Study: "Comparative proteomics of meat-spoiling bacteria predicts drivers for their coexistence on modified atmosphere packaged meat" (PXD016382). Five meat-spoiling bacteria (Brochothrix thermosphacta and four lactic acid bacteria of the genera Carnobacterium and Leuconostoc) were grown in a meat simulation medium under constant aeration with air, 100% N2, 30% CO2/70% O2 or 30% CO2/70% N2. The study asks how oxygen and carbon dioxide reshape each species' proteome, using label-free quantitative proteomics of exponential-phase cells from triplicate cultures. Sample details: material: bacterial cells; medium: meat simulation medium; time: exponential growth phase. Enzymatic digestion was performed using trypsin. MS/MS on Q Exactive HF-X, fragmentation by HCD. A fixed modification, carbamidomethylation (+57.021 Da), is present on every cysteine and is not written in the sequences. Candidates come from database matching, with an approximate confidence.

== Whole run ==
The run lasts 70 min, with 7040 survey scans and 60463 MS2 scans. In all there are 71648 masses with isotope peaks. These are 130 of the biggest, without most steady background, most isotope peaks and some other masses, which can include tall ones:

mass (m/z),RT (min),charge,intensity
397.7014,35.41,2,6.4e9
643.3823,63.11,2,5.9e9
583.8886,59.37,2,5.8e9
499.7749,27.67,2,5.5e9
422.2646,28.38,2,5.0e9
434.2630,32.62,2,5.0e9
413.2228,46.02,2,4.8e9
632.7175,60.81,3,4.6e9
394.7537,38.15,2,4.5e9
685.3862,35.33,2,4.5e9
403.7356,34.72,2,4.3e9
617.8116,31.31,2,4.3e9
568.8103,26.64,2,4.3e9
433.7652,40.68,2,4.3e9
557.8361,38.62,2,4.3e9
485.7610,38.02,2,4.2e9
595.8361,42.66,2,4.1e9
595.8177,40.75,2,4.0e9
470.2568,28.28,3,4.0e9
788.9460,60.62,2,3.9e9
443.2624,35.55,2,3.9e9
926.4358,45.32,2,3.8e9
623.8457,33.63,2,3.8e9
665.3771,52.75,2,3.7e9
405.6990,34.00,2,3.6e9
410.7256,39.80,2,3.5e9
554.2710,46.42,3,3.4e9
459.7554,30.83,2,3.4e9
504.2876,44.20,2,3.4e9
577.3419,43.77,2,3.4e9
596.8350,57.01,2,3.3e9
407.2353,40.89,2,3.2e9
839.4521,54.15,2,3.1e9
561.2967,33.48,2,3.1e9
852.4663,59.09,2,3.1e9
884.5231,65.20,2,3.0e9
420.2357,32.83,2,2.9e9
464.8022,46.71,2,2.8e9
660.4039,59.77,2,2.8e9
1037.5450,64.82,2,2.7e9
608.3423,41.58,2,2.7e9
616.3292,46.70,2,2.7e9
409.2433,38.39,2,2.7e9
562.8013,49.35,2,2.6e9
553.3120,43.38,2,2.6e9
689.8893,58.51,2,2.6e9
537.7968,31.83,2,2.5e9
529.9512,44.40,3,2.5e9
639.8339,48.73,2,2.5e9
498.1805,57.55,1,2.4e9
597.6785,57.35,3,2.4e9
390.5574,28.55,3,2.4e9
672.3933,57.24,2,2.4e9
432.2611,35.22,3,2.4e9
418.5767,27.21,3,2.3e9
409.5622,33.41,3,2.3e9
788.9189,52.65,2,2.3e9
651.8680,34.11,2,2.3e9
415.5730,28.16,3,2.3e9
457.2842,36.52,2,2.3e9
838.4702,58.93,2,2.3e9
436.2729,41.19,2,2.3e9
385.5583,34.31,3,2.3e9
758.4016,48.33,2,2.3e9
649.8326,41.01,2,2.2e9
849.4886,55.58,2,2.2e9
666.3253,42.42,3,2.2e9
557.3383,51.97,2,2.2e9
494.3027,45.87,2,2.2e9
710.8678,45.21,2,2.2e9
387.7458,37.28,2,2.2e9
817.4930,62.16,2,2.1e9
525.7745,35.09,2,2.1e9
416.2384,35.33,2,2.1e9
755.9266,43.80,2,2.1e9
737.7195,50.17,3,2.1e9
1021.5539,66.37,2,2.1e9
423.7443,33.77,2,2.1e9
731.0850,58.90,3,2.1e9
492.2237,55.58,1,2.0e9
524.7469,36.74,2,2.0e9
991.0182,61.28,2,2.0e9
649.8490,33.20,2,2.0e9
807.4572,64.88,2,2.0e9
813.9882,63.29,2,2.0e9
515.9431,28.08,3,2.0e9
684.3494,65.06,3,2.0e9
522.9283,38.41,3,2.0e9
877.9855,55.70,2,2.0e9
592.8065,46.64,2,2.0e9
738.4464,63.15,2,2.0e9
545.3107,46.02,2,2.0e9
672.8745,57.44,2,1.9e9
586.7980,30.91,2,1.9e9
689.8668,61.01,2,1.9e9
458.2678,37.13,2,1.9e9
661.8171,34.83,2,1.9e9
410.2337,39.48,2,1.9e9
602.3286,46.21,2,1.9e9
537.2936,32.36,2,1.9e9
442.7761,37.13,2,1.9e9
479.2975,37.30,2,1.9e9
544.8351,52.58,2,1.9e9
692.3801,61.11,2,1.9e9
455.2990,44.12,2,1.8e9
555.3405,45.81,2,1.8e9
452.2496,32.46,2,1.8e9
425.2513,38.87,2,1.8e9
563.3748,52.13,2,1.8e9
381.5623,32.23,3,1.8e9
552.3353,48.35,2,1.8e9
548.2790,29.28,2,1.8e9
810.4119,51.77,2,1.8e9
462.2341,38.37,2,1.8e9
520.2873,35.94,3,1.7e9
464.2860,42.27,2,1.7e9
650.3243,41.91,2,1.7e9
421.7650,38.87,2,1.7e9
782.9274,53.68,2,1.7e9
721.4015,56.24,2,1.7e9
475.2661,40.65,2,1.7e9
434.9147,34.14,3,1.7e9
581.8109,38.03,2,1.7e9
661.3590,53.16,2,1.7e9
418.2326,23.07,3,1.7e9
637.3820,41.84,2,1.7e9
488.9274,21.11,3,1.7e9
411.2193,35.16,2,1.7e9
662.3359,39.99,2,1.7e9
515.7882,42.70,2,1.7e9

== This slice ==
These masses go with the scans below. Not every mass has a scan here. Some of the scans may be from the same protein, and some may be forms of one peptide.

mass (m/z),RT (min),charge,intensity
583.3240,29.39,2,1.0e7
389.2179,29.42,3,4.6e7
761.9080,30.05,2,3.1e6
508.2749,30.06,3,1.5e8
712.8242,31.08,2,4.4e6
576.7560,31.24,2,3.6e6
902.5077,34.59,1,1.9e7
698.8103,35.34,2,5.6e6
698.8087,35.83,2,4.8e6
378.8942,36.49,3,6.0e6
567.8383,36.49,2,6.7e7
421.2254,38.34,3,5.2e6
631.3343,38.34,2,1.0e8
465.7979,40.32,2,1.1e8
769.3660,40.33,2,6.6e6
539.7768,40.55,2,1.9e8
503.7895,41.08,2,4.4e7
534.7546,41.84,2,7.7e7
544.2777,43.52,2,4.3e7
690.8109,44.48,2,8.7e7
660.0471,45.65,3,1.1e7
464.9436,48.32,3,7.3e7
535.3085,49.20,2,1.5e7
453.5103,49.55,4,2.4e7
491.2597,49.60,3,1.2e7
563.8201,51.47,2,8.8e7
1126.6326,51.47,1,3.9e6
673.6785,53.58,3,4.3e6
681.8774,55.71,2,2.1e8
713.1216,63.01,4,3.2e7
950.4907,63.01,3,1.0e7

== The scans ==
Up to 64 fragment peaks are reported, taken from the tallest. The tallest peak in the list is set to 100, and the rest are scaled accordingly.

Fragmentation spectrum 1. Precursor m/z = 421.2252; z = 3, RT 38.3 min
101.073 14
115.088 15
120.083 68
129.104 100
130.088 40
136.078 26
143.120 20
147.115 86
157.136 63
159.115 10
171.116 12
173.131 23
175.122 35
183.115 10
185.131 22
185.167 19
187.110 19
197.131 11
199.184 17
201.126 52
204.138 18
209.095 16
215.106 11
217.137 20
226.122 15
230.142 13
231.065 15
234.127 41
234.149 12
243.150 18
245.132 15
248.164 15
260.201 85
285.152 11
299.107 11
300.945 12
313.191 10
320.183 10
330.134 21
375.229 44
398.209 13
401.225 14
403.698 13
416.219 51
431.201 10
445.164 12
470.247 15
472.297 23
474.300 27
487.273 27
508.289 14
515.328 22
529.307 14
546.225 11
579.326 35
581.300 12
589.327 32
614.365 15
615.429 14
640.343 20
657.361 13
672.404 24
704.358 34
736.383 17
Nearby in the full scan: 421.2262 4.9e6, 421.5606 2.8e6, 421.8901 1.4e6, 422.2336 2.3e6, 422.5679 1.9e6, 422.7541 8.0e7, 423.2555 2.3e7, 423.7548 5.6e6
Labelled peaks:
129.104,y1-H2O
147.115,y1
260.201,y2
120.083,Imm-F
375.229,y3
130.088,y1-NH3
704.358,y6
589.327,y5
487.273,b4
474.300,y4
330.134,DDV internal
243.150,b2
226.122,b2-NH3
470.247,b4-NH3
445.164,DDVD internal
546.225,PFADD internal
431.201,PFAD internal
Candidates, best first:
- NKPFADDVDLK (99%)
From: ATP-dependent zinc metalloprotease FtsH (ftsH, A0A1D2KGM4)

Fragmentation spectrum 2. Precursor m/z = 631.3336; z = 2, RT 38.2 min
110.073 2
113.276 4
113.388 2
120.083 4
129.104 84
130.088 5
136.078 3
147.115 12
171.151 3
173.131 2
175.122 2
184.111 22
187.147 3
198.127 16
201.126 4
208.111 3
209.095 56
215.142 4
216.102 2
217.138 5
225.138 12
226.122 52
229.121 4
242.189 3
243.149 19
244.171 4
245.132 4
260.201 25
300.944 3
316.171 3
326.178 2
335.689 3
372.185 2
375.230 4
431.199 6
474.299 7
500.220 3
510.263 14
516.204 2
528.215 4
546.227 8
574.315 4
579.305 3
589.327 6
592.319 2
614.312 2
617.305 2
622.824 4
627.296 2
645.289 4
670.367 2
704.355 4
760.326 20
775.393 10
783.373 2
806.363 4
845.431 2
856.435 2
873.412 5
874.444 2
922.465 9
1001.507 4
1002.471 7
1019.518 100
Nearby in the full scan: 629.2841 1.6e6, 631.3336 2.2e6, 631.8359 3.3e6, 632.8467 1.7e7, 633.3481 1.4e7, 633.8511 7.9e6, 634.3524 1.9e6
The same neutral mass as scan 1, at another charge and at about the same time. Shared peaks include scan 1's b2, y1, y2, y3, y4, y5 and y6.
Labelled peaks:
1019.518,y9
129.104,y1-H2O
226.122,b2-NH3
260.201,y2
243.149,b2
510.263,y9^2
147.115,y1
225.138,b2-H2O
775.393,y7
922.465,y8
546.227,PFADD internal
474.299,y4
1002.471,b9
431.199,PFAD internal
589.327,y5
130.088,y1-NH3
217.138,PF-CO internal
229.121,DL internal
1001.507,y9-H2O
574.315,y10^2
704.355,y6
622.824,prec-NH3^2
375.230,y3
245.132,PF internal
201.126,DL-CO internal
120.083,Imm-F
316.171,PFA internal
242.189,y2-H2O
Candidates, best first:
- NKPFADDVDLK (99%)
From: ATP-dependent zinc metalloprotease FtsH (ftsH, A0A1D2KGM4)

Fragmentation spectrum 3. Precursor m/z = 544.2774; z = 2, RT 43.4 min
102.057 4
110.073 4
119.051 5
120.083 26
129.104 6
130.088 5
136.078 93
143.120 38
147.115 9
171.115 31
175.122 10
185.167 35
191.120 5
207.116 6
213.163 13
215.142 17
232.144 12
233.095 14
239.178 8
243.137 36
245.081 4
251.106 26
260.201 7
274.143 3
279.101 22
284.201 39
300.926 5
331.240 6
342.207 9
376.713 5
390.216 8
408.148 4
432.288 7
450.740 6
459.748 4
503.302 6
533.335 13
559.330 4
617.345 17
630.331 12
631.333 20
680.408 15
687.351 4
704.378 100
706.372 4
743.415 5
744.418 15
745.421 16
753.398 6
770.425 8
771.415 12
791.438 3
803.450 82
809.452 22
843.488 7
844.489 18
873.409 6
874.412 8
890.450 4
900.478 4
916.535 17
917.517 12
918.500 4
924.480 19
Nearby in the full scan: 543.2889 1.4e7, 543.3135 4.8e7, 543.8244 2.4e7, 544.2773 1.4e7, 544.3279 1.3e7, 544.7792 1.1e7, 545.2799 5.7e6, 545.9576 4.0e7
Labelled peaks:
136.078,Imm-Y
120.083,Imm-F
251.106,a2
279.101,b2
809.452,y7
924.480,y8
680.408,y6
533.335,y5
147.115,y1
432.288,y4
260.201,y2
331.240,y3
129.104,y1-H2O
130.088,y1-NH3
408.148,b3
102.057,Imm-E
274.143,TTA internal
791.438,y7-H2O
Candidates, best first:
- YDEFTTALK (99%)
From: ATP-dependent zinc metalloprotease FtsH (ftsH, A0A1D2KGM4)

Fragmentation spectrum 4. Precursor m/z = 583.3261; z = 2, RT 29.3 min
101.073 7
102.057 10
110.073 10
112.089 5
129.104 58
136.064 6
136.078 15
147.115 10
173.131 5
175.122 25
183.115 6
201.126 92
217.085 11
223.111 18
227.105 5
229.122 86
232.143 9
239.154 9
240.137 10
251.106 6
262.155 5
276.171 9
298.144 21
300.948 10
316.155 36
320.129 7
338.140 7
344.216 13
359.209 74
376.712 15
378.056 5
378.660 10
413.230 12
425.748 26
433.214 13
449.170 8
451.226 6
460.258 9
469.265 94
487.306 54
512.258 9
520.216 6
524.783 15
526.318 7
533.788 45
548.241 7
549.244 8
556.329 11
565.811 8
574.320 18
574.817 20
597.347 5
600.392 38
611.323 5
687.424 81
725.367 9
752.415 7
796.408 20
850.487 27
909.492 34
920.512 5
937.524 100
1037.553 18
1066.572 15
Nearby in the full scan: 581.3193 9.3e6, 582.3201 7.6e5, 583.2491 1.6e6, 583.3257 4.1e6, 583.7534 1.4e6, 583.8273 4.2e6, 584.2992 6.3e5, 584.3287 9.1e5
Labelled peaks:
937.524,y8
469.265,y8^2
201.126,a2
229.122,b2
687.424,y6
359.209,y3
487.306,y4
533.788,y9^2
600.392,y5
316.155,b3
850.487,y7
425.748,y7^2
175.122,y1
298.144,b3-H2O
574.817,prec-H2O^2+i
574.320,prec-H2O^2
223.111,SY-CO internal
136.078,Imm-Y
1066.572,y9
524.783,y9-H2O^2
344.216,y6^2
217.085,ES internal
102.057,Imm-E
460.258,y8-H2O^2
548.241,b5-H2O
338.140,SYS internal
320.129,SYS-H2O internal
251.106,SY internal
451.226,SYSI internal
262.155,y2
112.089,Imm-R-NH3
Candidates, best first:
- VESYSIKPSR (90%)
From: ATP-dependent zinc metalloprotease FtsH (ftsH, A0A1D2KGM4)

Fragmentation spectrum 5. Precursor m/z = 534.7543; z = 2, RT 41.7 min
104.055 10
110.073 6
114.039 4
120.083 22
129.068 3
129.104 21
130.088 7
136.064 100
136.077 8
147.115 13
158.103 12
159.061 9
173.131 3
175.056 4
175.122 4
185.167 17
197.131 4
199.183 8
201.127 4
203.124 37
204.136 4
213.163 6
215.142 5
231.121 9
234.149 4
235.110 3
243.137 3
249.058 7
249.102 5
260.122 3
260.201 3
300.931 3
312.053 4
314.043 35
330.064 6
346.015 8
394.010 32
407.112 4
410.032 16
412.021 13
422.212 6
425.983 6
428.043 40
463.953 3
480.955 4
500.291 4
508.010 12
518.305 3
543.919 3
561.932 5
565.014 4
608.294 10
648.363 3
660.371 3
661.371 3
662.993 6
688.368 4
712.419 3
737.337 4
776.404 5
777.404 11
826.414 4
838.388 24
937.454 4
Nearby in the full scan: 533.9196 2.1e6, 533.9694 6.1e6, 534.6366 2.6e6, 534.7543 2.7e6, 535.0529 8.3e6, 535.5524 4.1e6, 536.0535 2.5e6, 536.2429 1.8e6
Labelled peaks:
203.124,a2
838.388,y7
129.104,y1-H2O
147.115,y1
104.055,Imm-M
608.294,y5
231.121,b2
130.088,y1-NH3
422.212,y4
937.454,y8
737.337,y6
234.149,y2
Candidates, best first:
- MVTEWGMSK (99%)
From: ATP-dependent zinc metalloprotease FtsH (ftsH, A0A1D2KGM4)

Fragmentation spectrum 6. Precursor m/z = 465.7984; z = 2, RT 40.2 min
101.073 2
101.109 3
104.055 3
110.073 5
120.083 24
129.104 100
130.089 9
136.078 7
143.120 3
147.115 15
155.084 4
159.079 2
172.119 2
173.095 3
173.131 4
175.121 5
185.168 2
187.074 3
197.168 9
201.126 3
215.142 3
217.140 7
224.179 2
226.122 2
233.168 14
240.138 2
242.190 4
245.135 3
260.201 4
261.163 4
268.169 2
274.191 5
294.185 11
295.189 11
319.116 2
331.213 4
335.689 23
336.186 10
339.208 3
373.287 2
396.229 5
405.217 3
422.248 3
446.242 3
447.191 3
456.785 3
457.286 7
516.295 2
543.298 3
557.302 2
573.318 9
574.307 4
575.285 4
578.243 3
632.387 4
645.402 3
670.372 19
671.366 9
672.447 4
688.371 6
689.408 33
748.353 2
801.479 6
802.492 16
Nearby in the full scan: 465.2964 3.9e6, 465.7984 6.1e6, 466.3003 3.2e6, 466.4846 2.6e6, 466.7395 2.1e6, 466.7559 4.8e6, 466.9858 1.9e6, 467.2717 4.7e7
Labelled peaks:
129.104,y1-H2O
689.408,y6
120.083,Imm-F
802.492,y7
147.115,y1
294.185,y2
130.089,y1-NH3
457.286,prec-NH3^2
396.229,GPLQ internal
632.387,y5
242.190,b2
101.109,a1
339.208,PLQ internal
422.248,y3
405.217,y3-NH3
224.179,b2-H2O
101.073,Imm-Q
268.169,y4^2
Candidates, best first:
- KIGPLQFK (99%)
From: ATP-dependent zinc metalloprotease FtsH (ftsH, A0A1D2KGM4)

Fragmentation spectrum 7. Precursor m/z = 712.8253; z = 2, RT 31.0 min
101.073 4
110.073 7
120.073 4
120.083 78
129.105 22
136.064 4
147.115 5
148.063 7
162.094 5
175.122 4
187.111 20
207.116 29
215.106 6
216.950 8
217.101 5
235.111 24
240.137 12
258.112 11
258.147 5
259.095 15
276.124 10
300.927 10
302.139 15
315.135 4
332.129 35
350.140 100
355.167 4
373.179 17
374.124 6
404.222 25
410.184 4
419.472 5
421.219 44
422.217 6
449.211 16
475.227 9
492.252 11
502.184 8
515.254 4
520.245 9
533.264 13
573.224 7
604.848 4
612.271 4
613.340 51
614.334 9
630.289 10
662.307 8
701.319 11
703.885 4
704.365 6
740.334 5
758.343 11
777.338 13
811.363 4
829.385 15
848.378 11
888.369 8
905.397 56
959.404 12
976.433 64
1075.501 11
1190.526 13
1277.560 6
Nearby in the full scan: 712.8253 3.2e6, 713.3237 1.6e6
Labelled peaks:
350.140,b3
120.083,Imm-F
976.433,y9
905.397,y8
332.129,b3-H2O
207.116,a2
404.222,y3
235.111,b2
187.111,DV-CO internal
373.179,SDVA internal
449.211,b4
259.095,y2-NH3
302.139,SDV internal
777.338,y6
533.264,y4
1190.526,y11
240.137,EK-H2O internal
959.404,y9-NH3
258.112,y2-H2O
492.252,a5
1075.501,y10
848.378,y7
630.289,b7-H2O
276.124,y2
520.245,b5
888.369,y8-NH3
662.307,y5
148.063,y1
1277.560,b12
374.124,DEE internal
215.106,DV internal
258.147,EK internal
217.101,b2-H2O
515.254,y4-H2O
101.073,Imm-Q
315.135,AGAD internal
Candidates, best first:
- FSDVAGADEEKQE (99%)
From: ATP-dependent zinc metalloprotease FtsH (ftsH, A0A1D2KGM4)

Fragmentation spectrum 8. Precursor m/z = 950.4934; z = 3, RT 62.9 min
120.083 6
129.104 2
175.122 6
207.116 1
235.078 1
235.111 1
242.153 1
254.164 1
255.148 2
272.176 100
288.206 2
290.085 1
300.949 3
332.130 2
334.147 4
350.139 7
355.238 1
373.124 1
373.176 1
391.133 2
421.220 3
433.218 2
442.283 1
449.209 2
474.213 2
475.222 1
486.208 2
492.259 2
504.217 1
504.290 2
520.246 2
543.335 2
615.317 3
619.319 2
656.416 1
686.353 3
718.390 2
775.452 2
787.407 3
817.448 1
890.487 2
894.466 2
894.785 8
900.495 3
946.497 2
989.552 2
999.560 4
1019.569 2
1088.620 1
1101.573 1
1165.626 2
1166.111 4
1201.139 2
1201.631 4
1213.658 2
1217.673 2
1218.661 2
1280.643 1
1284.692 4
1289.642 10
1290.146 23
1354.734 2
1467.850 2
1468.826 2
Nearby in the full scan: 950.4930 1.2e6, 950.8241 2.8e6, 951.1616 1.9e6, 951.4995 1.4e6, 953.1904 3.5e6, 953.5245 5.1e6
Compared with scan 7, the neutral mass is about 1424.82 Da heavier. The peaks in common include that scan's b2, b3, b4 and b5.
Labelled peaks:
272.176,y2
1290.146,b23^2+i
1289.642,b23^2
350.139,b3
175.122,y1
120.083,Imm-F
1201.631,y21^2+i
1201.139,y21^2
890.487,y7
332.130,b3-H2O
989.552,y8
504.290,DFLK internal
1217.673,y10
1165.626,y20^2
449.209,b4
520.246,b5
775.452,y6
255.148,y2-NH3
235.111,b2
1088.620,y9
1280.643,b23-H2O^2
1101.573,y18^2
254.164,y2-H2O
207.116,a2
373.176,SDVA internal
Candidates, best first:
- FSDVAGADEEKQELIEVVDFLKDPR (99%)
From: ATP-dependent zinc metalloprotease FtsH (ftsH, A0A1D2KGM4)
Likely also present: CETLLADVVLTAPDDLR (2+), giving y2 288.206, b2 290.085, b3 391.133, b4 504.217, y5 615.317, y6 686.353, y7 787.407, y8 900.495, y9 999.560, y11 1213.658, y12 1284.692

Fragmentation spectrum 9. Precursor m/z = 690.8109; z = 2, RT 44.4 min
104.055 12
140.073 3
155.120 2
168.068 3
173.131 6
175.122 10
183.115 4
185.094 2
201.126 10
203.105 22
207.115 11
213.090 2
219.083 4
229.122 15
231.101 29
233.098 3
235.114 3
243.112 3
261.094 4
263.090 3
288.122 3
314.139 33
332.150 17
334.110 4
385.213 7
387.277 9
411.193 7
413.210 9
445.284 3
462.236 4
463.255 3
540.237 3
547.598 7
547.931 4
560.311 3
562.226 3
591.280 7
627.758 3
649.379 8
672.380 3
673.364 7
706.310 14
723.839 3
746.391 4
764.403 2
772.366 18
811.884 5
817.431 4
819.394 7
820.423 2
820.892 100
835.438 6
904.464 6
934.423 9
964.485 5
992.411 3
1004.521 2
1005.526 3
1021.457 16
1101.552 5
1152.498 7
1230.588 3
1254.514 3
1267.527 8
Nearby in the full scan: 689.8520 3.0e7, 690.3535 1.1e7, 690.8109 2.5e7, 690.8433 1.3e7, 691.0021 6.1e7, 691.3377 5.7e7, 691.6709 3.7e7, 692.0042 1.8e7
Labelled peaks:
1021.457,y9
229.122,b2
706.310,y6
104.055,Imm-M
201.126,a2
175.122,y1
934.423,y8
1267.527,y11
1152.498,y10
819.394,y7
591.280,y5
334.110,DMS internal
462.236,y4
562.226,b5
288.122,ATD internal
Candidates, best first:
- IDMSDIDEATDR (99%)
From: ATP-dependent zinc metalloprotease FtsH (ftsH, A0A1D2KGM4)
Likely also present: TETVPPTDEHEADFDIVR (3+), giving b2 231.101, b3 332.150, y3 387.277, y5 649.379, y6 764.403, y7 835.438, y8 964.485, y9 1101.552, y10 1230.588

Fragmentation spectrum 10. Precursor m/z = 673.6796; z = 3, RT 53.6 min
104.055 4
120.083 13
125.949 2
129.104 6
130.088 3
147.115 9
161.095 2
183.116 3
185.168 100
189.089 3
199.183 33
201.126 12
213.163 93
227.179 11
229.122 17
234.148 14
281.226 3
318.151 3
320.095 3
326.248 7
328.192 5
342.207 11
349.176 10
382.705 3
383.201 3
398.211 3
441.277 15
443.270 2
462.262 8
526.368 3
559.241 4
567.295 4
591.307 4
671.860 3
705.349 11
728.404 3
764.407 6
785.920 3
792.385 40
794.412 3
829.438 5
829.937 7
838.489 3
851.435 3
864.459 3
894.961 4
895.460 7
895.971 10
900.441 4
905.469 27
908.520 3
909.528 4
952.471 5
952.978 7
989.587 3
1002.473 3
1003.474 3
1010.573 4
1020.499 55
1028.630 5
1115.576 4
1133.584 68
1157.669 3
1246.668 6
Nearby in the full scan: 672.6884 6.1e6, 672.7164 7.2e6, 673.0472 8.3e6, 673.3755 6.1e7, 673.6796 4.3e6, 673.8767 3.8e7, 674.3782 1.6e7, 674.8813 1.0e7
Labelled peaks:
229.122,b2
201.126,a2
147.115,y1
829.937,y16^2+i
952.978,y18^2+i
895.460,y17^2+i
129.104,y1-H2O
829.438,y16^2
952.471,y18^2
909.528,y9-NH3
894.961,y17^2
1010.573,y10-NH3
104.055,Imm-M
900.441,b17^2
130.088,y1-NH3
785.920,y15^2
671.860,y13^2
728.404,y14^2
443.270,y5
Candidates, best first:
- IDMSDIDEATDRVIAGPAK isolated at M+2 (90%)
From: ATP-dependent zinc metalloprotease FtsH (ftsH, A0A1D2KGM4)

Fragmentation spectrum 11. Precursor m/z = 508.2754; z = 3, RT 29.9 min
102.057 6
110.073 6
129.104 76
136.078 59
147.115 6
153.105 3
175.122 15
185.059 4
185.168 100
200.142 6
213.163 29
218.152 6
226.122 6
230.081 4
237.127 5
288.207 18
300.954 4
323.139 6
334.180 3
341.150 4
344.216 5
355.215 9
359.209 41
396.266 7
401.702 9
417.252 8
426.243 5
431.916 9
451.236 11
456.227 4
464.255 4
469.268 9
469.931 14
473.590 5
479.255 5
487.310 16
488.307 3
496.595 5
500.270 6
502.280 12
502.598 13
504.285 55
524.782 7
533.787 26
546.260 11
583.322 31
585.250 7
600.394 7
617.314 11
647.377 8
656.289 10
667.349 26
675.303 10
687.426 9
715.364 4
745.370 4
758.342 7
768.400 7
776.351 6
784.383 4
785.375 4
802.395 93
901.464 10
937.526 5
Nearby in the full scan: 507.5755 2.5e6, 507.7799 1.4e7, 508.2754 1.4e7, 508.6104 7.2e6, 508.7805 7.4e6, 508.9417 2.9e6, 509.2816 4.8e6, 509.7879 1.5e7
Relative to scan 4, the neutral mass is about 357.17 Da heavier. Recurring here: that scan's y3, y4, y5, y6, y6^2, y8, y8^2 and y9^2.
Labelled peaks:
136.078,Imm-Y
359.209,y3
583.322,y10^2
533.787,y9^2
487.310,y4
175.122,y1
469.931,y12^3
502.598,prec-NH3^3
502.280,prec-H2O^3
469.268,y8^2
431.916,y11^3
687.426,y6
647.377,y11^2
524.782,y9-H2O^2
600.394,y5
102.057,Imm-E
344.216,y6^2
937.526,y8
341.150,b3-NH3
230.081,b2
Candidates, best first:
- DNKVESYSIKPSR (99%)
From: ATP-dependent zinc metalloprotease FtsH (ftsH, A0A1D2KGM4)
Likely also present: LVGQDFHAK (2+), giving y1 147.115, b2 213.163, y2 218.152, y3 355.215, y5 617.314, y6 745.370, y7 802.395, y8 901.464

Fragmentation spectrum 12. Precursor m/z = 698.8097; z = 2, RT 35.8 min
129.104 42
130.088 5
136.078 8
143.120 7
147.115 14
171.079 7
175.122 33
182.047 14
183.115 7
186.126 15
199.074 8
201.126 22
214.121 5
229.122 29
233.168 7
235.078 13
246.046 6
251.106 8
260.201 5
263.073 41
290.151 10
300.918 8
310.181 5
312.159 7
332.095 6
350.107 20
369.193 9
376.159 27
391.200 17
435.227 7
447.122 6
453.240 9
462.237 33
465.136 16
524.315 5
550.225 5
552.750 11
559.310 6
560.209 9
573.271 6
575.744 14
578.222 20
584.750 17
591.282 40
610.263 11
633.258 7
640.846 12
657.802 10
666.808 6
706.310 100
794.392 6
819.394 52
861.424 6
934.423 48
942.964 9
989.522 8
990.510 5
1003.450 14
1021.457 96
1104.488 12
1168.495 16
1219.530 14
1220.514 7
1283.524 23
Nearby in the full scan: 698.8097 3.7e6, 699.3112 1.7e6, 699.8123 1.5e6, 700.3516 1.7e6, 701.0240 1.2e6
Relative to scan 9, the neutral mass is about 16.00 Da heavier. Recurring here: scan 9's b2, y1, y4, y5, y6, y7, y8 and y9. Moved by the same mass: that scan's b5 to 578.222, y10 to 1168.495, y11 to 1283.524.
Labelled peaks:
706.310,y6
1021.457,y9
819.394,y7
934.423,y8
263.073,DM[Oxidation] internal
591.282,y5
175.122,y1
462.237,y4
229.122,b2
376.159,b3
1283.524,y11
201.126,a2
578.222,b5
350.107,DM[Oxidation]S internal
584.750,y10^2
391.200,y3
465.136,DM[Oxidation]SD internal
1168.495,y10
1003.450,y9-H2O
1219.530,y11-CH4SO
575.744,y10-H2O^2
235.078,M[Oxidation]S internal
552.750,y10-CH4SO^2
290.151,y2
560.209,b5-H2O
633.258,y11-H2O^2
312.159,b3-CH4SO
666.808,prec-CH4SO^2
332.095,DM[Oxidation]S-H2O internal
573.271,y5-H2O
550.225,a5
Candidates, best first:
- IDM[Oxidation]SDIDEATDR (99%)
From: ATP-dependent zinc metalloprotease FtsH (ftsH, A0A1D2KGM4)

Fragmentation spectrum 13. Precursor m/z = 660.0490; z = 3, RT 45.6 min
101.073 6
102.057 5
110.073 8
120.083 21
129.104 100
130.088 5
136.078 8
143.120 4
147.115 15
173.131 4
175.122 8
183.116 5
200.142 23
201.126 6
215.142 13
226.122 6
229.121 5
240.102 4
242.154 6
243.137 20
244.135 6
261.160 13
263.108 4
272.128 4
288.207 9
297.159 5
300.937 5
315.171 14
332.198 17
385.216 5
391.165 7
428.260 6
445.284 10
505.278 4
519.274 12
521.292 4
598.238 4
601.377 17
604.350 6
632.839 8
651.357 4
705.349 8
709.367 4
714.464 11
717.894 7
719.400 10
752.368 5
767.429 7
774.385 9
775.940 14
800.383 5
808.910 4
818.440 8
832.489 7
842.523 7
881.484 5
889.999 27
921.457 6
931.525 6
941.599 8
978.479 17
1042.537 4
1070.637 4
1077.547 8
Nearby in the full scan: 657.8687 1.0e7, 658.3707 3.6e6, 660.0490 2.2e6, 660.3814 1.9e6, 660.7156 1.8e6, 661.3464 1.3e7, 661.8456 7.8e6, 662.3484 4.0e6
Labelled peaks:
129.104,y1-H2O
889.999,y16^2
200.142,b2
601.377,y6
332.198,y3
147.115,y1
315.171,b3
775.940,y14^2
261.160,y2
215.142,LT internal
519.274,b9^2
714.464,y7
445.284,y4
719.400,y13^2
110.073,Imm-H
632.839,b11^2
941.599,y9
767.429,b14^2
832.489,y15^2
717.894,b13^2
842.523,y8
604.350,y11^2
101.073,Imm-Q
242.154,QL internal
201.126,DI-CO internal
428.260,b4
244.135,y2-NH3
102.057,Imm-E
297.159,b3-H2O
229.121,DI internal
881.484,y16-NH3^2
183.116,b2-NH3
130.088,y1-NH3
1070.637,y10
Candidates, best first:
- AKDILTEHEVQLGVIANK (99%)
From: ATP-dependent zinc metalloprotease FtsH (ftsH, A0A1D2KGM4)
Likely also present: LEVGFNQEDIR (2+), giving y1 175.122, b2 243.137, y2 288.207, y6 774.385, y7 921.457, y8 978.479, y9 1077.547

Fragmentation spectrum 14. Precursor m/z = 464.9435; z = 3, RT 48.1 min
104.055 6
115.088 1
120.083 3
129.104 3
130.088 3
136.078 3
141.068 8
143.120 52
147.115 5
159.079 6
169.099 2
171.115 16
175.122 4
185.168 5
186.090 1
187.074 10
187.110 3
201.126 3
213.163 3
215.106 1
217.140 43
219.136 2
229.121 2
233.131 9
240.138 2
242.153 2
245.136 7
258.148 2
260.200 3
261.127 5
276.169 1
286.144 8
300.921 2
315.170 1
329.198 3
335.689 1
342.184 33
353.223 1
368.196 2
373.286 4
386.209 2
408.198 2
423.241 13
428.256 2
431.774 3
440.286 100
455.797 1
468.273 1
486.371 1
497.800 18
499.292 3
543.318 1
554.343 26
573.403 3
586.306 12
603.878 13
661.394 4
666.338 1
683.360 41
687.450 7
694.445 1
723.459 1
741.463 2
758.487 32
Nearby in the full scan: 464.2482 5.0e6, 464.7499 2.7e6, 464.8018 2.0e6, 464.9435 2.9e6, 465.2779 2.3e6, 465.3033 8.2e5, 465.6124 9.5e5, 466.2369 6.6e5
Labelled peaks:
440.286,y8^2
554.343,y10^2
497.800,y9^2
603.878,y11^2
187.074,b2
286.144,b3
159.079,a2
175.122,y1
661.394,y12^2
431.774,y8-NH3^2
329.198,y3
258.148,a3
694.445,y6-NH3
468.273,y4-NH3
Candidates, best first:
- ADVLDPALLRPGR (99%)
From: ATP-dependent zinc metalloprotease FtsH (ftsH, A0A1D2KGM4)
Likely also present: GIANSILIK (2+), giving y1 147.115, b2 171.115, b3 242.153, y2 260.200, y3 373.286, y4 486.371, y5 573.403, y6 687.450, y7 758.487

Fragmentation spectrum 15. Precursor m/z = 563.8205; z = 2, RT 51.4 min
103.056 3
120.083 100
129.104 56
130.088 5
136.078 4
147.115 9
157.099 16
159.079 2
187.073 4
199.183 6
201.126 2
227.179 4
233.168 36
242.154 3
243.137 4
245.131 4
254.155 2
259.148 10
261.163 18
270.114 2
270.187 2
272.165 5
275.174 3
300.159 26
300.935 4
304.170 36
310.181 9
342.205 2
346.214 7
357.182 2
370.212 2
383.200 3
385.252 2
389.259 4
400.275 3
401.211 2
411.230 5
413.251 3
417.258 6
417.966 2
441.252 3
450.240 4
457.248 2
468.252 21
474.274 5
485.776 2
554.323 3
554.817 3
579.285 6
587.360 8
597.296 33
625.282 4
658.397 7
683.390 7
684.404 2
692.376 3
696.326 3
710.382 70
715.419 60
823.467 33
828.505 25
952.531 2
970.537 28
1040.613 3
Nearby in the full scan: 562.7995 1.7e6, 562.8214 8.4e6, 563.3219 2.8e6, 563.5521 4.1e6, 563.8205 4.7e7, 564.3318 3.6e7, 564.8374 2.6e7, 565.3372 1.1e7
Labelled peaks:
120.083,Imm-F
710.382,y6
129.104,a2
304.170,b3
233.168,FL-CO internal
823.467,y7
597.296,y5
970.537,y8
300.159,IEG internal
468.252,y4
261.163,FL internal
157.099,b2
147.115,y1
310.181,y2
199.183,LI-CO internal
579.285,y5-H2O
417.258,b4
130.088,y1-NH3
411.230,y3
227.179,LI internal
187.073,EG internal
136.078,Imm-Y
389.259,a4
450.240,y4-H2O
243.137,IE internal
554.817,prec-H2O^2
692.376,y6-H2O
401.211,IEGT internal
485.776,y8^2
159.079,GT internal
952.531,y8-H2O
Candidates, best first:
- GVFLIEGTYK (99%)
From: ATP-dependent zinc metalloprotease FtsH (ftsH, A0A1D2KGM4)

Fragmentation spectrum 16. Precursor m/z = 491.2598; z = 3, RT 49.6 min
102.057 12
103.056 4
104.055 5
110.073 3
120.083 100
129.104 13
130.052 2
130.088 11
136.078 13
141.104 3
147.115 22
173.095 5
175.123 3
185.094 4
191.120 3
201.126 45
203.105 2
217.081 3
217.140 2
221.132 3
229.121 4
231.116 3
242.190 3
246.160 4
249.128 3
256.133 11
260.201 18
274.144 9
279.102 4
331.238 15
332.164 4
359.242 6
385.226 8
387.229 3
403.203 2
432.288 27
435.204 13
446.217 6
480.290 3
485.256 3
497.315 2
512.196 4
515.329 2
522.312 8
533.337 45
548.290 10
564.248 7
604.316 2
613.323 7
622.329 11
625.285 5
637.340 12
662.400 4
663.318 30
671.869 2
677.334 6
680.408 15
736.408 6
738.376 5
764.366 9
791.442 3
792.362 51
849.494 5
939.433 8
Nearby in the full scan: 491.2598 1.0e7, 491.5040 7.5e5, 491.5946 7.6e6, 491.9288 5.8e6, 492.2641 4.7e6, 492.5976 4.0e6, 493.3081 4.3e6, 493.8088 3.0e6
Relative to scan 3, this peptide measures about 384.22 Da heavier. Shared peaks include scan 3's y1, y2, y3, y4, y5 and y6. Moved by the same mass: scan 3's b2 to 663.318 (b5 here), b3 to 792.362 (b6 here).
Labelled peaks:
120.083,Imm-F
792.362,b6
533.337,y5
201.126,a2
663.318,b5
432.288,y4
147.115,y1
260.201,y2
331.238,y3
680.408,y6
136.078,Imm-Y
129.104,y1-H2O
435.204,RYD internal
102.057,Imm-E
130.088,y1-NH3
256.133,TTA-H2O internal
622.329,y10^2
548.290,b4
274.144,TTA internal
764.366,a6
939.433,b7
385.226,b3
564.248,RYDE internal
613.323,y10-H2O^2
173.095,TA internal
332.164,b5^2
229.121,b2
185.094,TT-H2O internal
662.400,y6-H2O
279.102,YD internal
387.229,TTAL internal
249.128,FT internal
242.190,y2-H2O
231.116,FT-H2O internal
221.132,FT-CO internal
485.256,prec-H2O^3
791.442,y7-H2O
515.329,y5-H2O
203.105,TT internal
Candidates, best first:
- DIRYDEFTTALK (99%)
From: ATP-dependent zinc metalloprotease FtsH (ftsH, A0A1D2KGM4)
Likely also present: MNEHILVDYIAR (3+), giving y1 175.123, y2 246.160, y3 359.242, b4 512.196, y4 522.312, b5 625.285, y5 637.340, y6 736.408, y7 849.494

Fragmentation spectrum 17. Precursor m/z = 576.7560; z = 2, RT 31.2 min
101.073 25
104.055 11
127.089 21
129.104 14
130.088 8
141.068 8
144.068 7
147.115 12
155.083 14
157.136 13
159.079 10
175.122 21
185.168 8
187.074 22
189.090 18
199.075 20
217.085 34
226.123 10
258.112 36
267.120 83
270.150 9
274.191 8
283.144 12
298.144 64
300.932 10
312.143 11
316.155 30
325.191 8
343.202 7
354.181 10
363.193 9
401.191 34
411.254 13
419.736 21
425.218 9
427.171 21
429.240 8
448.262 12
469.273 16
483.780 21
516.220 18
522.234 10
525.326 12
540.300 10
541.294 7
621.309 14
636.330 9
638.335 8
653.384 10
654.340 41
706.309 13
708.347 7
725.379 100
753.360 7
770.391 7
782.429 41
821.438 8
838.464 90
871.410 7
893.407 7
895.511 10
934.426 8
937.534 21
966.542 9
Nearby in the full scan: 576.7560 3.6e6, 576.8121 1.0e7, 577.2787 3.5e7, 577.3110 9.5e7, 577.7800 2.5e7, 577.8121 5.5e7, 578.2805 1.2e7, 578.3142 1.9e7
Labelled peaks:
401.191,y7-H2O^2
175.122,y1
706.309,y6
104.055,Imm-M
934.426,y8
Candidates, best first:
- MSDIDEATDR (30%)
- other (70%)
From: ATP-dependent zinc metalloprotease FtsH (ftsH, A0A1D2KGM4), if the peptide is right

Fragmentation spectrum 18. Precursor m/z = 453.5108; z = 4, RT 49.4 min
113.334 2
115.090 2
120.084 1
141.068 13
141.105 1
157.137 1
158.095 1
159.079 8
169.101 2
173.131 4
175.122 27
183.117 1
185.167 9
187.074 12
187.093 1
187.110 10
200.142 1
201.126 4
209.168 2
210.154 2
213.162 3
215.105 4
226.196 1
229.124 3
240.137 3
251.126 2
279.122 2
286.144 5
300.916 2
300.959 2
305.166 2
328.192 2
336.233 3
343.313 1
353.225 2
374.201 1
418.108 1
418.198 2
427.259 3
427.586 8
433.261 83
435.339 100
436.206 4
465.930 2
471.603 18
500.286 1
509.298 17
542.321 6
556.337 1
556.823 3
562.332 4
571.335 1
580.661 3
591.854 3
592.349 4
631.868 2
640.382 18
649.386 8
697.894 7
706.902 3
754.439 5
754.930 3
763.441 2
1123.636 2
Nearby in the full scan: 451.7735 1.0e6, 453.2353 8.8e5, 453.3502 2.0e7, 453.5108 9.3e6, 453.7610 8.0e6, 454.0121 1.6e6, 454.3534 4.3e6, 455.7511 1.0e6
Against scan 14, the neutral mass is about 418.21 Da heavier. The peaks in common include that scan's b2, b3 and y1. Shifted by that mass, divided by the ion's charge: scan 14's y8^2 to 649.386 (y11^2 here), y9^2 to 706.902 (y12^2 here), y10^2 to 763.441 (y13^2 here).
Labelled peaks:
433.261,y11^3
175.122,y1
640.382,y11-H2O^2
471.603,y12^3
509.298,y13^3
187.074,b2
187.110,DV-CO internal
185.167,VL-CO internal
159.079,a2
649.386,y11^2
697.894,y12-H2O^2
542.321,y14^3
286.144,b3
754.439,y13-H2O^2
201.126,LD-CO internal
592.349,y10-NH3^2
215.105,DV internal
754.930,y13-NH3^2
213.162,VL internal
706.902,y12^2
556.823,y9-NH3^2
229.124,LD internal
580.661,y15^3
591.854,y10-H2O^2
763.441,y13^2
169.101,PA internal
328.192,DVL internal
500.286,y8-NH3^2
141.105,PA-CO internal
120.084,Imm-F
556.337,y9-H2O^2
374.201,y6^2
158.095,y1-NH3
Candidates, best first:
- ADVLDPALLRPGRFDR (90%)
From: ATP-dependent zinc metalloprotease FtsH (ftsH, A0A1D2KGM4)

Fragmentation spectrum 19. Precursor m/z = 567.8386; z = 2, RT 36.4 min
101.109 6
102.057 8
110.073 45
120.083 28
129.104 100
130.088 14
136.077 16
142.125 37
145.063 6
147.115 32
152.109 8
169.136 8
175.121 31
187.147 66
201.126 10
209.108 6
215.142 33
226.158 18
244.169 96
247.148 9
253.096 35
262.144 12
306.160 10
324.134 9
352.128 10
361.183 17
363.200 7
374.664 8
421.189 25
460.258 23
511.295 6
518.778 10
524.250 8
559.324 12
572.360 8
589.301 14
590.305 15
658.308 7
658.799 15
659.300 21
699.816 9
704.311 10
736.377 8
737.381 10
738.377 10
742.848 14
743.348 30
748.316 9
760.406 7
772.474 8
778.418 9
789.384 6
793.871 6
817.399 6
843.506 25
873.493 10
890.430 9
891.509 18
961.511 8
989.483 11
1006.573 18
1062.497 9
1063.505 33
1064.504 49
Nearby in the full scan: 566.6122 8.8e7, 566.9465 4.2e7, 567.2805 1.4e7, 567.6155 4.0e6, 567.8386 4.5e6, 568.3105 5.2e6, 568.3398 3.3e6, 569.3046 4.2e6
Labelled peaks:
129.104,y1-H2O
244.169,y2
147.115,y1
843.506,y9
891.509,b9
226.158,y2-H2O
1006.573,y10
136.077,Imm-Y
130.088,y1-NH3
559.324,prec-NH3^2
873.493,b9-H2O
778.418,b8
772.474,y8
760.406,b8-H2O
101.109,a1
Candidates, best first:
- KYASLGASIPK (99%)
From: ATP-dependent zinc metalloprotease FtsH (ftsH, A0A1D2KGM4)

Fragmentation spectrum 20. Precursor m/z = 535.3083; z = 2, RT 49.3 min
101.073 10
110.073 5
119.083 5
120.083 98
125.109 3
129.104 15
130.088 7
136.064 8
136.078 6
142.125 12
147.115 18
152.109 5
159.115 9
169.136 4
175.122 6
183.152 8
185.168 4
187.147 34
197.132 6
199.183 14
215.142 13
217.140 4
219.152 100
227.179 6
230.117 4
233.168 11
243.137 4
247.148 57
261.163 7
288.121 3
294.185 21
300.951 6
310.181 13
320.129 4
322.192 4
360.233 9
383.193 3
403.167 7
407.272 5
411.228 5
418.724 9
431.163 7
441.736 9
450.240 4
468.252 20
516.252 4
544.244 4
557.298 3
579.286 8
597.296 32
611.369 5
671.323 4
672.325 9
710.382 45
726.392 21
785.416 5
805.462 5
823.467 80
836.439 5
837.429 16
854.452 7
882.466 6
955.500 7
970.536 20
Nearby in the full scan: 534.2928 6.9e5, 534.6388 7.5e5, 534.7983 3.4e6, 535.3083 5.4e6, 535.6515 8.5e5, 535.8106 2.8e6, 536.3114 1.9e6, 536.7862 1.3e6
Against scan 15, the neutral mass is about 57.02 Da lighter. Shared peaks include scan 15's y1, y2, y3, y4, y5, y6, y7 and y8. Shifted by that mass: that scan's b3 to 247.148 (b2 here), b4 to 360.233 (b3 here).
Labelled peaks:
219.152,a2
120.083,Imm-F
823.467,y7
247.148,b2
710.382,y6
597.296,y5
970.536,y8
468.252,y4
147.115,y1
129.104,y1-H2O
199.183,LI-CO internal
215.142,IE-CO internal
310.181,y2
233.168,FL-CO internal
360.233,b3
579.286,y5-H2O
130.088,y1-NH3
261.163,FL internal
136.078,Imm-Y
227.179,LI internal
411.228,y3
805.462,y7-H2O
450.240,y4-H2O
243.137,IE internal
288.121,EGT internal
Candidates, best first:
- VFLIEGTYK (99%)
From: ATP-dependent zinc metalloprotease FtsH (ftsH, A0A1D2KGM4)

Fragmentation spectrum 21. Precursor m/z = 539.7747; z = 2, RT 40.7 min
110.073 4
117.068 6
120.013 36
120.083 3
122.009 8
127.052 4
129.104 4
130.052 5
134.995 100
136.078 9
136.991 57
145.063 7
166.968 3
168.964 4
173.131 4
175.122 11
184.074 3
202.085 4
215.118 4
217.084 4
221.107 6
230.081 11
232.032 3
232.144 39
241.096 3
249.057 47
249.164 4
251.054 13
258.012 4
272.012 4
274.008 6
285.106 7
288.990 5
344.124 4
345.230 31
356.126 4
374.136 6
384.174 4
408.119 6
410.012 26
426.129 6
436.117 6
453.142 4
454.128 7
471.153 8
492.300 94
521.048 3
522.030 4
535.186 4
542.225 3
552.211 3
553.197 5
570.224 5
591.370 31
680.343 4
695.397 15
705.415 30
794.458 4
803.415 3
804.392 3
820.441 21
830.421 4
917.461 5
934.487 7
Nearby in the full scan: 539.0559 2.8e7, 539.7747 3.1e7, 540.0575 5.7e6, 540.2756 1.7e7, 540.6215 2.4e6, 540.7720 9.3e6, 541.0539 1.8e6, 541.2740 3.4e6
Labelled peaks:
492.300,y4
232.144,y2
591.370,y5
345.230,y3
705.415,y6
820.441,y7
230.081,ND internal
175.122,y1
471.153,b5-NH3
145.063,b2
934.487,y8
374.136,b4
117.068,a2
917.461,y8-NH3
570.224,b6-NH3
215.118,y2-NH3
344.124,NDN internal
356.126,b4-H2O
127.052,b2-H2O
202.085,SN internal
120.083,Imm-F
241.096,b3-H2O
803.415,y7-NH3
184.074,SN-H2O internal
Candidates, best first:
- GSNDNVFLGR (99%)
From: ATP-dependent zinc metalloprotease FtsH (ftsH, A0A1D2KGM4)

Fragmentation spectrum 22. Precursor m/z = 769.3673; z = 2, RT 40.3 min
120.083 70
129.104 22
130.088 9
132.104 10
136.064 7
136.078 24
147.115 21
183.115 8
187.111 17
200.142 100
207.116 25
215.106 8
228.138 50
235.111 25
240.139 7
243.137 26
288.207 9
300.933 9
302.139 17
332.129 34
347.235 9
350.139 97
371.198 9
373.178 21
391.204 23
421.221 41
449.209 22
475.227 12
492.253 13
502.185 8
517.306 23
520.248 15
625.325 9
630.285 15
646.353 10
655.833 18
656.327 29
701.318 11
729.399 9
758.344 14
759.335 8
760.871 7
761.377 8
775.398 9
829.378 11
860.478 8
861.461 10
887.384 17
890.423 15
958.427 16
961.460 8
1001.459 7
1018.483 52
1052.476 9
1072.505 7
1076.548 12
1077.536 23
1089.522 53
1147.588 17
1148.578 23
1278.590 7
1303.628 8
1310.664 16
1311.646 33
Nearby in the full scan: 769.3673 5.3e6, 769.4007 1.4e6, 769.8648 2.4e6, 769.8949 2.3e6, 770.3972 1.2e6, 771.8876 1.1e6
Relative to scan 7, this peptide measures about 113.08 Da heavier. Shared peaks include scan 7's b2, b3, b4 and b5. Moved by the same mass: that scan's y3 to 517.306 (y4 here), y4 to 646.353 (y5 here), y5 to 775.398 (y6 here), y6 to 890.423 (y7 here), y7 to 961.460 (y8 here).
Labelled peaks:
350.139,b3
120.083,Imm-F
1089.522,y10
1018.483,y9
228.138,VAG internal
332.129,b3-H2O
243.137,y2-H2O
235.111,b2
207.116,a2
517.306,y4
449.209,b4
373.178,SDVA internal
187.111,DV-CO internal
302.139,SDV internal
520.248,b5
890.423,y7
492.253,a5
646.353,y5
132.104,y1
775.398,y6
371.198,y3-H2O
961.460,y8
215.106,DV internal
1303.628,y12
1001.459,y9-NH3
Candidates, best first:
- FSDVAGADEEKQEL (99%)
From: ATP-dependent zinc metalloprotease FtsH (ftsH, A0A1D2KGM4)

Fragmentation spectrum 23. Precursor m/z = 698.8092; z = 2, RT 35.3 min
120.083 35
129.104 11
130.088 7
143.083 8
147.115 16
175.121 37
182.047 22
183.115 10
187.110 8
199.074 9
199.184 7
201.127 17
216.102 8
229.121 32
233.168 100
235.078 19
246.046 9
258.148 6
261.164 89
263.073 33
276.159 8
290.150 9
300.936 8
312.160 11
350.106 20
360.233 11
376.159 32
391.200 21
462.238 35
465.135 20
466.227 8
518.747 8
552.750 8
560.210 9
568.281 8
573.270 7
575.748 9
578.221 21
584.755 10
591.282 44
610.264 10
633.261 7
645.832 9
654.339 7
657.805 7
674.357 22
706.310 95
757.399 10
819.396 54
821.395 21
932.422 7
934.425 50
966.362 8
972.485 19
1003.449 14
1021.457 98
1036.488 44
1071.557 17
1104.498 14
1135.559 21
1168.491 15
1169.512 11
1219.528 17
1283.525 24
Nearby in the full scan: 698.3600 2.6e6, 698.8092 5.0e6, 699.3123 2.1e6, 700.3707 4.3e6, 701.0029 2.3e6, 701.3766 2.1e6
Same precursor as scan 12 and at about the same time. Recurring here: that scan's y5, y6, y7, y8, y9, y10, y10^2 and y11.
Labelled peaks:
1021.457,y9
706.310,y6
819.396,y7
934.425,y8
591.282,y5
175.121,y1
462.238,y4
263.073,DM[Oxidation] internal
376.159,b3
229.121,b2
1283.525,y11
578.221,b5
391.200,y3
350.106,DM[Oxidation]S internal
465.135,DM[Oxidation]SD internal
235.078,M[Oxidation]S internal
201.127,a2
1219.528,y11-CH4SO
1168.491,y10
1104.498,y10-CH4SO
1003.449,y9-H2O
312.160,b3-CH4SO
584.755,y10^2
560.210,b5-H2O
575.748,y10-H2O^2
290.150,y2
552.750,y10-CH4SO^2
633.261,y11-H2O^2
573.270,y5-H2O
Candidates, best first:
- IDM[Oxidation]SDIDEATDR (99%)
From: ATP-dependent zinc metalloprotease FtsH (ftsH, A0A1D2KGM4)
Likely also present: FIVSQM[Oxidation]GGGQVEK (2+), giving y1 147.115, b2 261.164, y2 276.159, b3 360.233, y7 674.357, y8 821.395, y10 1036.488, y11 1135.559

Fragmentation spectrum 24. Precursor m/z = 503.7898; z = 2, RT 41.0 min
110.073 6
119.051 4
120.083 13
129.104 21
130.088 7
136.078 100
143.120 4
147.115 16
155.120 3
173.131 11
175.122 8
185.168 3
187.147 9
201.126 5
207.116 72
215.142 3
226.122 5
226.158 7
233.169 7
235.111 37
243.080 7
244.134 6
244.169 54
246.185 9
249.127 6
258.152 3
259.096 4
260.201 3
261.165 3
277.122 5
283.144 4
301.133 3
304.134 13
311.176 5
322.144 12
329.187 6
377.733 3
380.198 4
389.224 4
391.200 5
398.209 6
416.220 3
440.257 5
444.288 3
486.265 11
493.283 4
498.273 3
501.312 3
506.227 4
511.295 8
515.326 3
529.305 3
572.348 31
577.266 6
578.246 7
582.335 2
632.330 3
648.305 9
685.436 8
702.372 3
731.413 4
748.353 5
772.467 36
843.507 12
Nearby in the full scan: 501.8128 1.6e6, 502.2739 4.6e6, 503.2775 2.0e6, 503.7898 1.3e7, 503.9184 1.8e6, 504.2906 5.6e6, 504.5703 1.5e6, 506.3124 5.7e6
Compared with scan 19, the neutral mass is about 128.10 Da lighter. Recurring here: that scan's y1, y2, y8 and y9.
Labelled peaks:
136.078,Imm-Y
207.116,a2
244.169,y2
235.111,b2
772.467,y8
572.348,y6
129.104,y1-H2O
147.115,y1
304.134,b3-H2O
322.144,b3
843.507,y9
173.131,SL-CO internal
685.436,y7
226.158,y2-H2O
130.088,y1-NH3
329.187,ASLG internal
201.126,SL internal
515.326,y5
444.288,y4
377.733,y8-H2O^2
Candidates, best first:
- YASLGASIPK (99%)
From: ATP-dependent zinc metalloprotease FtsH (ftsH, A0A1D2KGM4)
Likely also present: HYYNIGIAADTDR (3+), giving y1 175.122, b2 301.133, y3 391.200, y4 506.227, y5 577.266, b4 578.246, y6 648.305, b6 748.353

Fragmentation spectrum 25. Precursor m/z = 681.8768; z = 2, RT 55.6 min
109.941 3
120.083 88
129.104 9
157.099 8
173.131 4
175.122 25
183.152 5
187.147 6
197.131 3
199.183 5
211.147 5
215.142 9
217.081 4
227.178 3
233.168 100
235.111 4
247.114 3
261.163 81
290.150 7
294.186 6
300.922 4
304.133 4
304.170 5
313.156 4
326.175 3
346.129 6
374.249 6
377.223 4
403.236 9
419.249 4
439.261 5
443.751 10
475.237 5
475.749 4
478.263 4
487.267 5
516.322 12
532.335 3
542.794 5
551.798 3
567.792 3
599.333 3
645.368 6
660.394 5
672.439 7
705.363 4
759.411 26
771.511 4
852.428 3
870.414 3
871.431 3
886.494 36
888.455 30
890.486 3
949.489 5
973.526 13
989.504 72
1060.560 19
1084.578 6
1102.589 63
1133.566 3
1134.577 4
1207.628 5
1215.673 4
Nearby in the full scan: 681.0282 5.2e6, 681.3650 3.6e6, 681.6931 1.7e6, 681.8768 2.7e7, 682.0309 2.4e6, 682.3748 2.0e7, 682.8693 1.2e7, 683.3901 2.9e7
Labelled peaks:
233.168,a2
120.083,Imm-F
261.163,b2
989.504,y8
1102.589,y9
888.455,y7
759.411,y6
175.122,y1
516.322,y4
403.236,y3
215.142,LT internal
290.150,y2
374.249,b3
645.368,y5
187.147,LT-CO internal
1084.578,y9-H2O
542.794,y9-H2O^2
199.183,LL-CO internal
1215.673,y10
197.131,LT-H2O internal
599.333,y10-H2O^2
227.178,LL internal
551.798,y9^2
871.431,y7-NH3
Candidates, best first:
- FLLTENELLDR (99%)
From: ATP-dependent zinc metalloprotease FtsH (ftsH, A0A1D2KGM4)
Likely also present: GVFSSPEQILMR (2+), giving b2 157.099, b3 304.170, y3 419.249, y4 532.335, y5 660.394, y7 886.494, y8 973.526, y9 1060.560, y10 1207.628

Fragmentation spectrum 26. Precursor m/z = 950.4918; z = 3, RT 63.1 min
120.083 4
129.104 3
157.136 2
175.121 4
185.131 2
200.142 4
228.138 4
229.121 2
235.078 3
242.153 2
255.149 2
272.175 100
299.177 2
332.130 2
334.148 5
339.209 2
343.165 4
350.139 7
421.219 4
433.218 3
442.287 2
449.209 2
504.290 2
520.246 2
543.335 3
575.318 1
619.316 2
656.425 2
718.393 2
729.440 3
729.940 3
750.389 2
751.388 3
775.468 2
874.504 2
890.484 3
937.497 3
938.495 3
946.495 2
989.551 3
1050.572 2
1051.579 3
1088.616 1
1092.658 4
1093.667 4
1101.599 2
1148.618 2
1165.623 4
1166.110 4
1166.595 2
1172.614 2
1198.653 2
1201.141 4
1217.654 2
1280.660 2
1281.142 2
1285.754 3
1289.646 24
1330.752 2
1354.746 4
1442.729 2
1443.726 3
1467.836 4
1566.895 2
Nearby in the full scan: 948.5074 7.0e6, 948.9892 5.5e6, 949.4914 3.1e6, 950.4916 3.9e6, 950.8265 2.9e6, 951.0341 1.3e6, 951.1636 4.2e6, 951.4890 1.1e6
The same precursor as scan 8 and at about the same time. Shared peaks include that scan's y1, y2, y7, y8, y9, y10, y20^2 and y21^2.
Labelled peaks:
272.175,y2
1289.646,b23^2
350.139,b3
343.165,DVAG internal
120.083,Imm-F
175.121,y1
1165.623,y20^2
1201.141,y21^2
228.138,VAG internal
890.484,y7
989.551,y8
449.209,b4
1217.654,y10
332.130,b3-H2O
520.246,b5
1281.142,b23-NH3^2
299.177,VAGA internal
504.290,DFLK internal
1330.752,y11
255.149,y2-NH3
229.121,EV internal
1088.616,y9
Candidates, best first:
- FSDVAGADEEKQELIEVVDFLKDPR (90%)
From: ATP-dependent zinc metalloprotease FtsH (ftsH, A0A1D2KGM4)
Likely also present: M[Oxidation]SVVINDLNEIITGPLR (2+), giving b2 235.078, b3 334.148, b4 433.218, y5 543.335, y12 1354.746, y13 1467.836, y14 1566.895

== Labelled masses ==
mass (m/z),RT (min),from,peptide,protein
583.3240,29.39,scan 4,VESYSIKPSR,ftsH
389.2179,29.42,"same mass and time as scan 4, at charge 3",VESYSIKPSR,ftsH
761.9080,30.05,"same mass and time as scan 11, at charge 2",DNKVESYSIKPSR,ftsH
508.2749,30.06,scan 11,DNKVESYSIKPSR,ftsH
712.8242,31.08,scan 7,FSDVAGADEEKQE,ftsH
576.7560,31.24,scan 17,MSDIDEATDR (only a guess),"ftsH, if the peptide is right"
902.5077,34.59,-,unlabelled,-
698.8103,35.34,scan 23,IDM[Oxidation]SDIDEATDR,ftsH
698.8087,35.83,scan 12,IDM[Oxidation]SDIDEATDR,ftsH
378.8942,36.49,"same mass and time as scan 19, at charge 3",KYASLGASIPK,ftsH
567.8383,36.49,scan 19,KYASLGASIPK,ftsH
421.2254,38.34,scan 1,NKPFADDVDLK,ftsH
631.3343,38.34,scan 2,NKPFADDVDLK,ftsH
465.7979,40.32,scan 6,KIGPLQFK,ftsH
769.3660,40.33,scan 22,FSDVAGADEEKQEL,ftsH
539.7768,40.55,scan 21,GSNDNVFLGR,ftsH
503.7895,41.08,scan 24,YASLGASIPK,ftsH
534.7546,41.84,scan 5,MVTEWGMSK,ftsH
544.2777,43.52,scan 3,YDEFTTALK,ftsH
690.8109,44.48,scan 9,IDMSDIDEATDR,ftsH
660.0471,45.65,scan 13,AKDILTEHEVQLGVIANK,ftsH
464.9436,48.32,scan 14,ADVLDPALLRPGR,ftsH
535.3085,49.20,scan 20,VFLIEGTYK,ftsH
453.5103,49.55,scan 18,ADVLDPALLRPGRFDR,ftsH
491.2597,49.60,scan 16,DIRYDEFTTALK,ftsH
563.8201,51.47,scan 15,GVFLIEGTYK,ftsH
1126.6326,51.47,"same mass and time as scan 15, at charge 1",GVFLIEGTYK,ftsH
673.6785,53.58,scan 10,IDMSDIDEATDRVIAGPAK isolated at M+2,ftsH
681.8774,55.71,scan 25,FLLTENELLDR,ftsH
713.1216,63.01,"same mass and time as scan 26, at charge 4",FSDVAGADEEKQELIEVVDFLKDPR,ftsH
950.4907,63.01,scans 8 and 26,FSDVAGADEEKQELIEVVDFLKDPR,ftsH

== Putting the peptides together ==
- Scans 1, 2, 3, 4, 5, 6, 7, 8, 9, 10, 11, 12, 13, 14, 15, 16, 18, 19, 20, 21, 22, 23, 24, 25 and 26: 21 peptides of ATP-dependent zinc metalloprotease FtsH (ftsH, A0A1D2KGM4). These scans cover residues 34-68, 171-206, 320-335, 357-367, 400-418, 475-485, 521-547 and 578-595 of its 676 residues. Scan 17 may belong here too.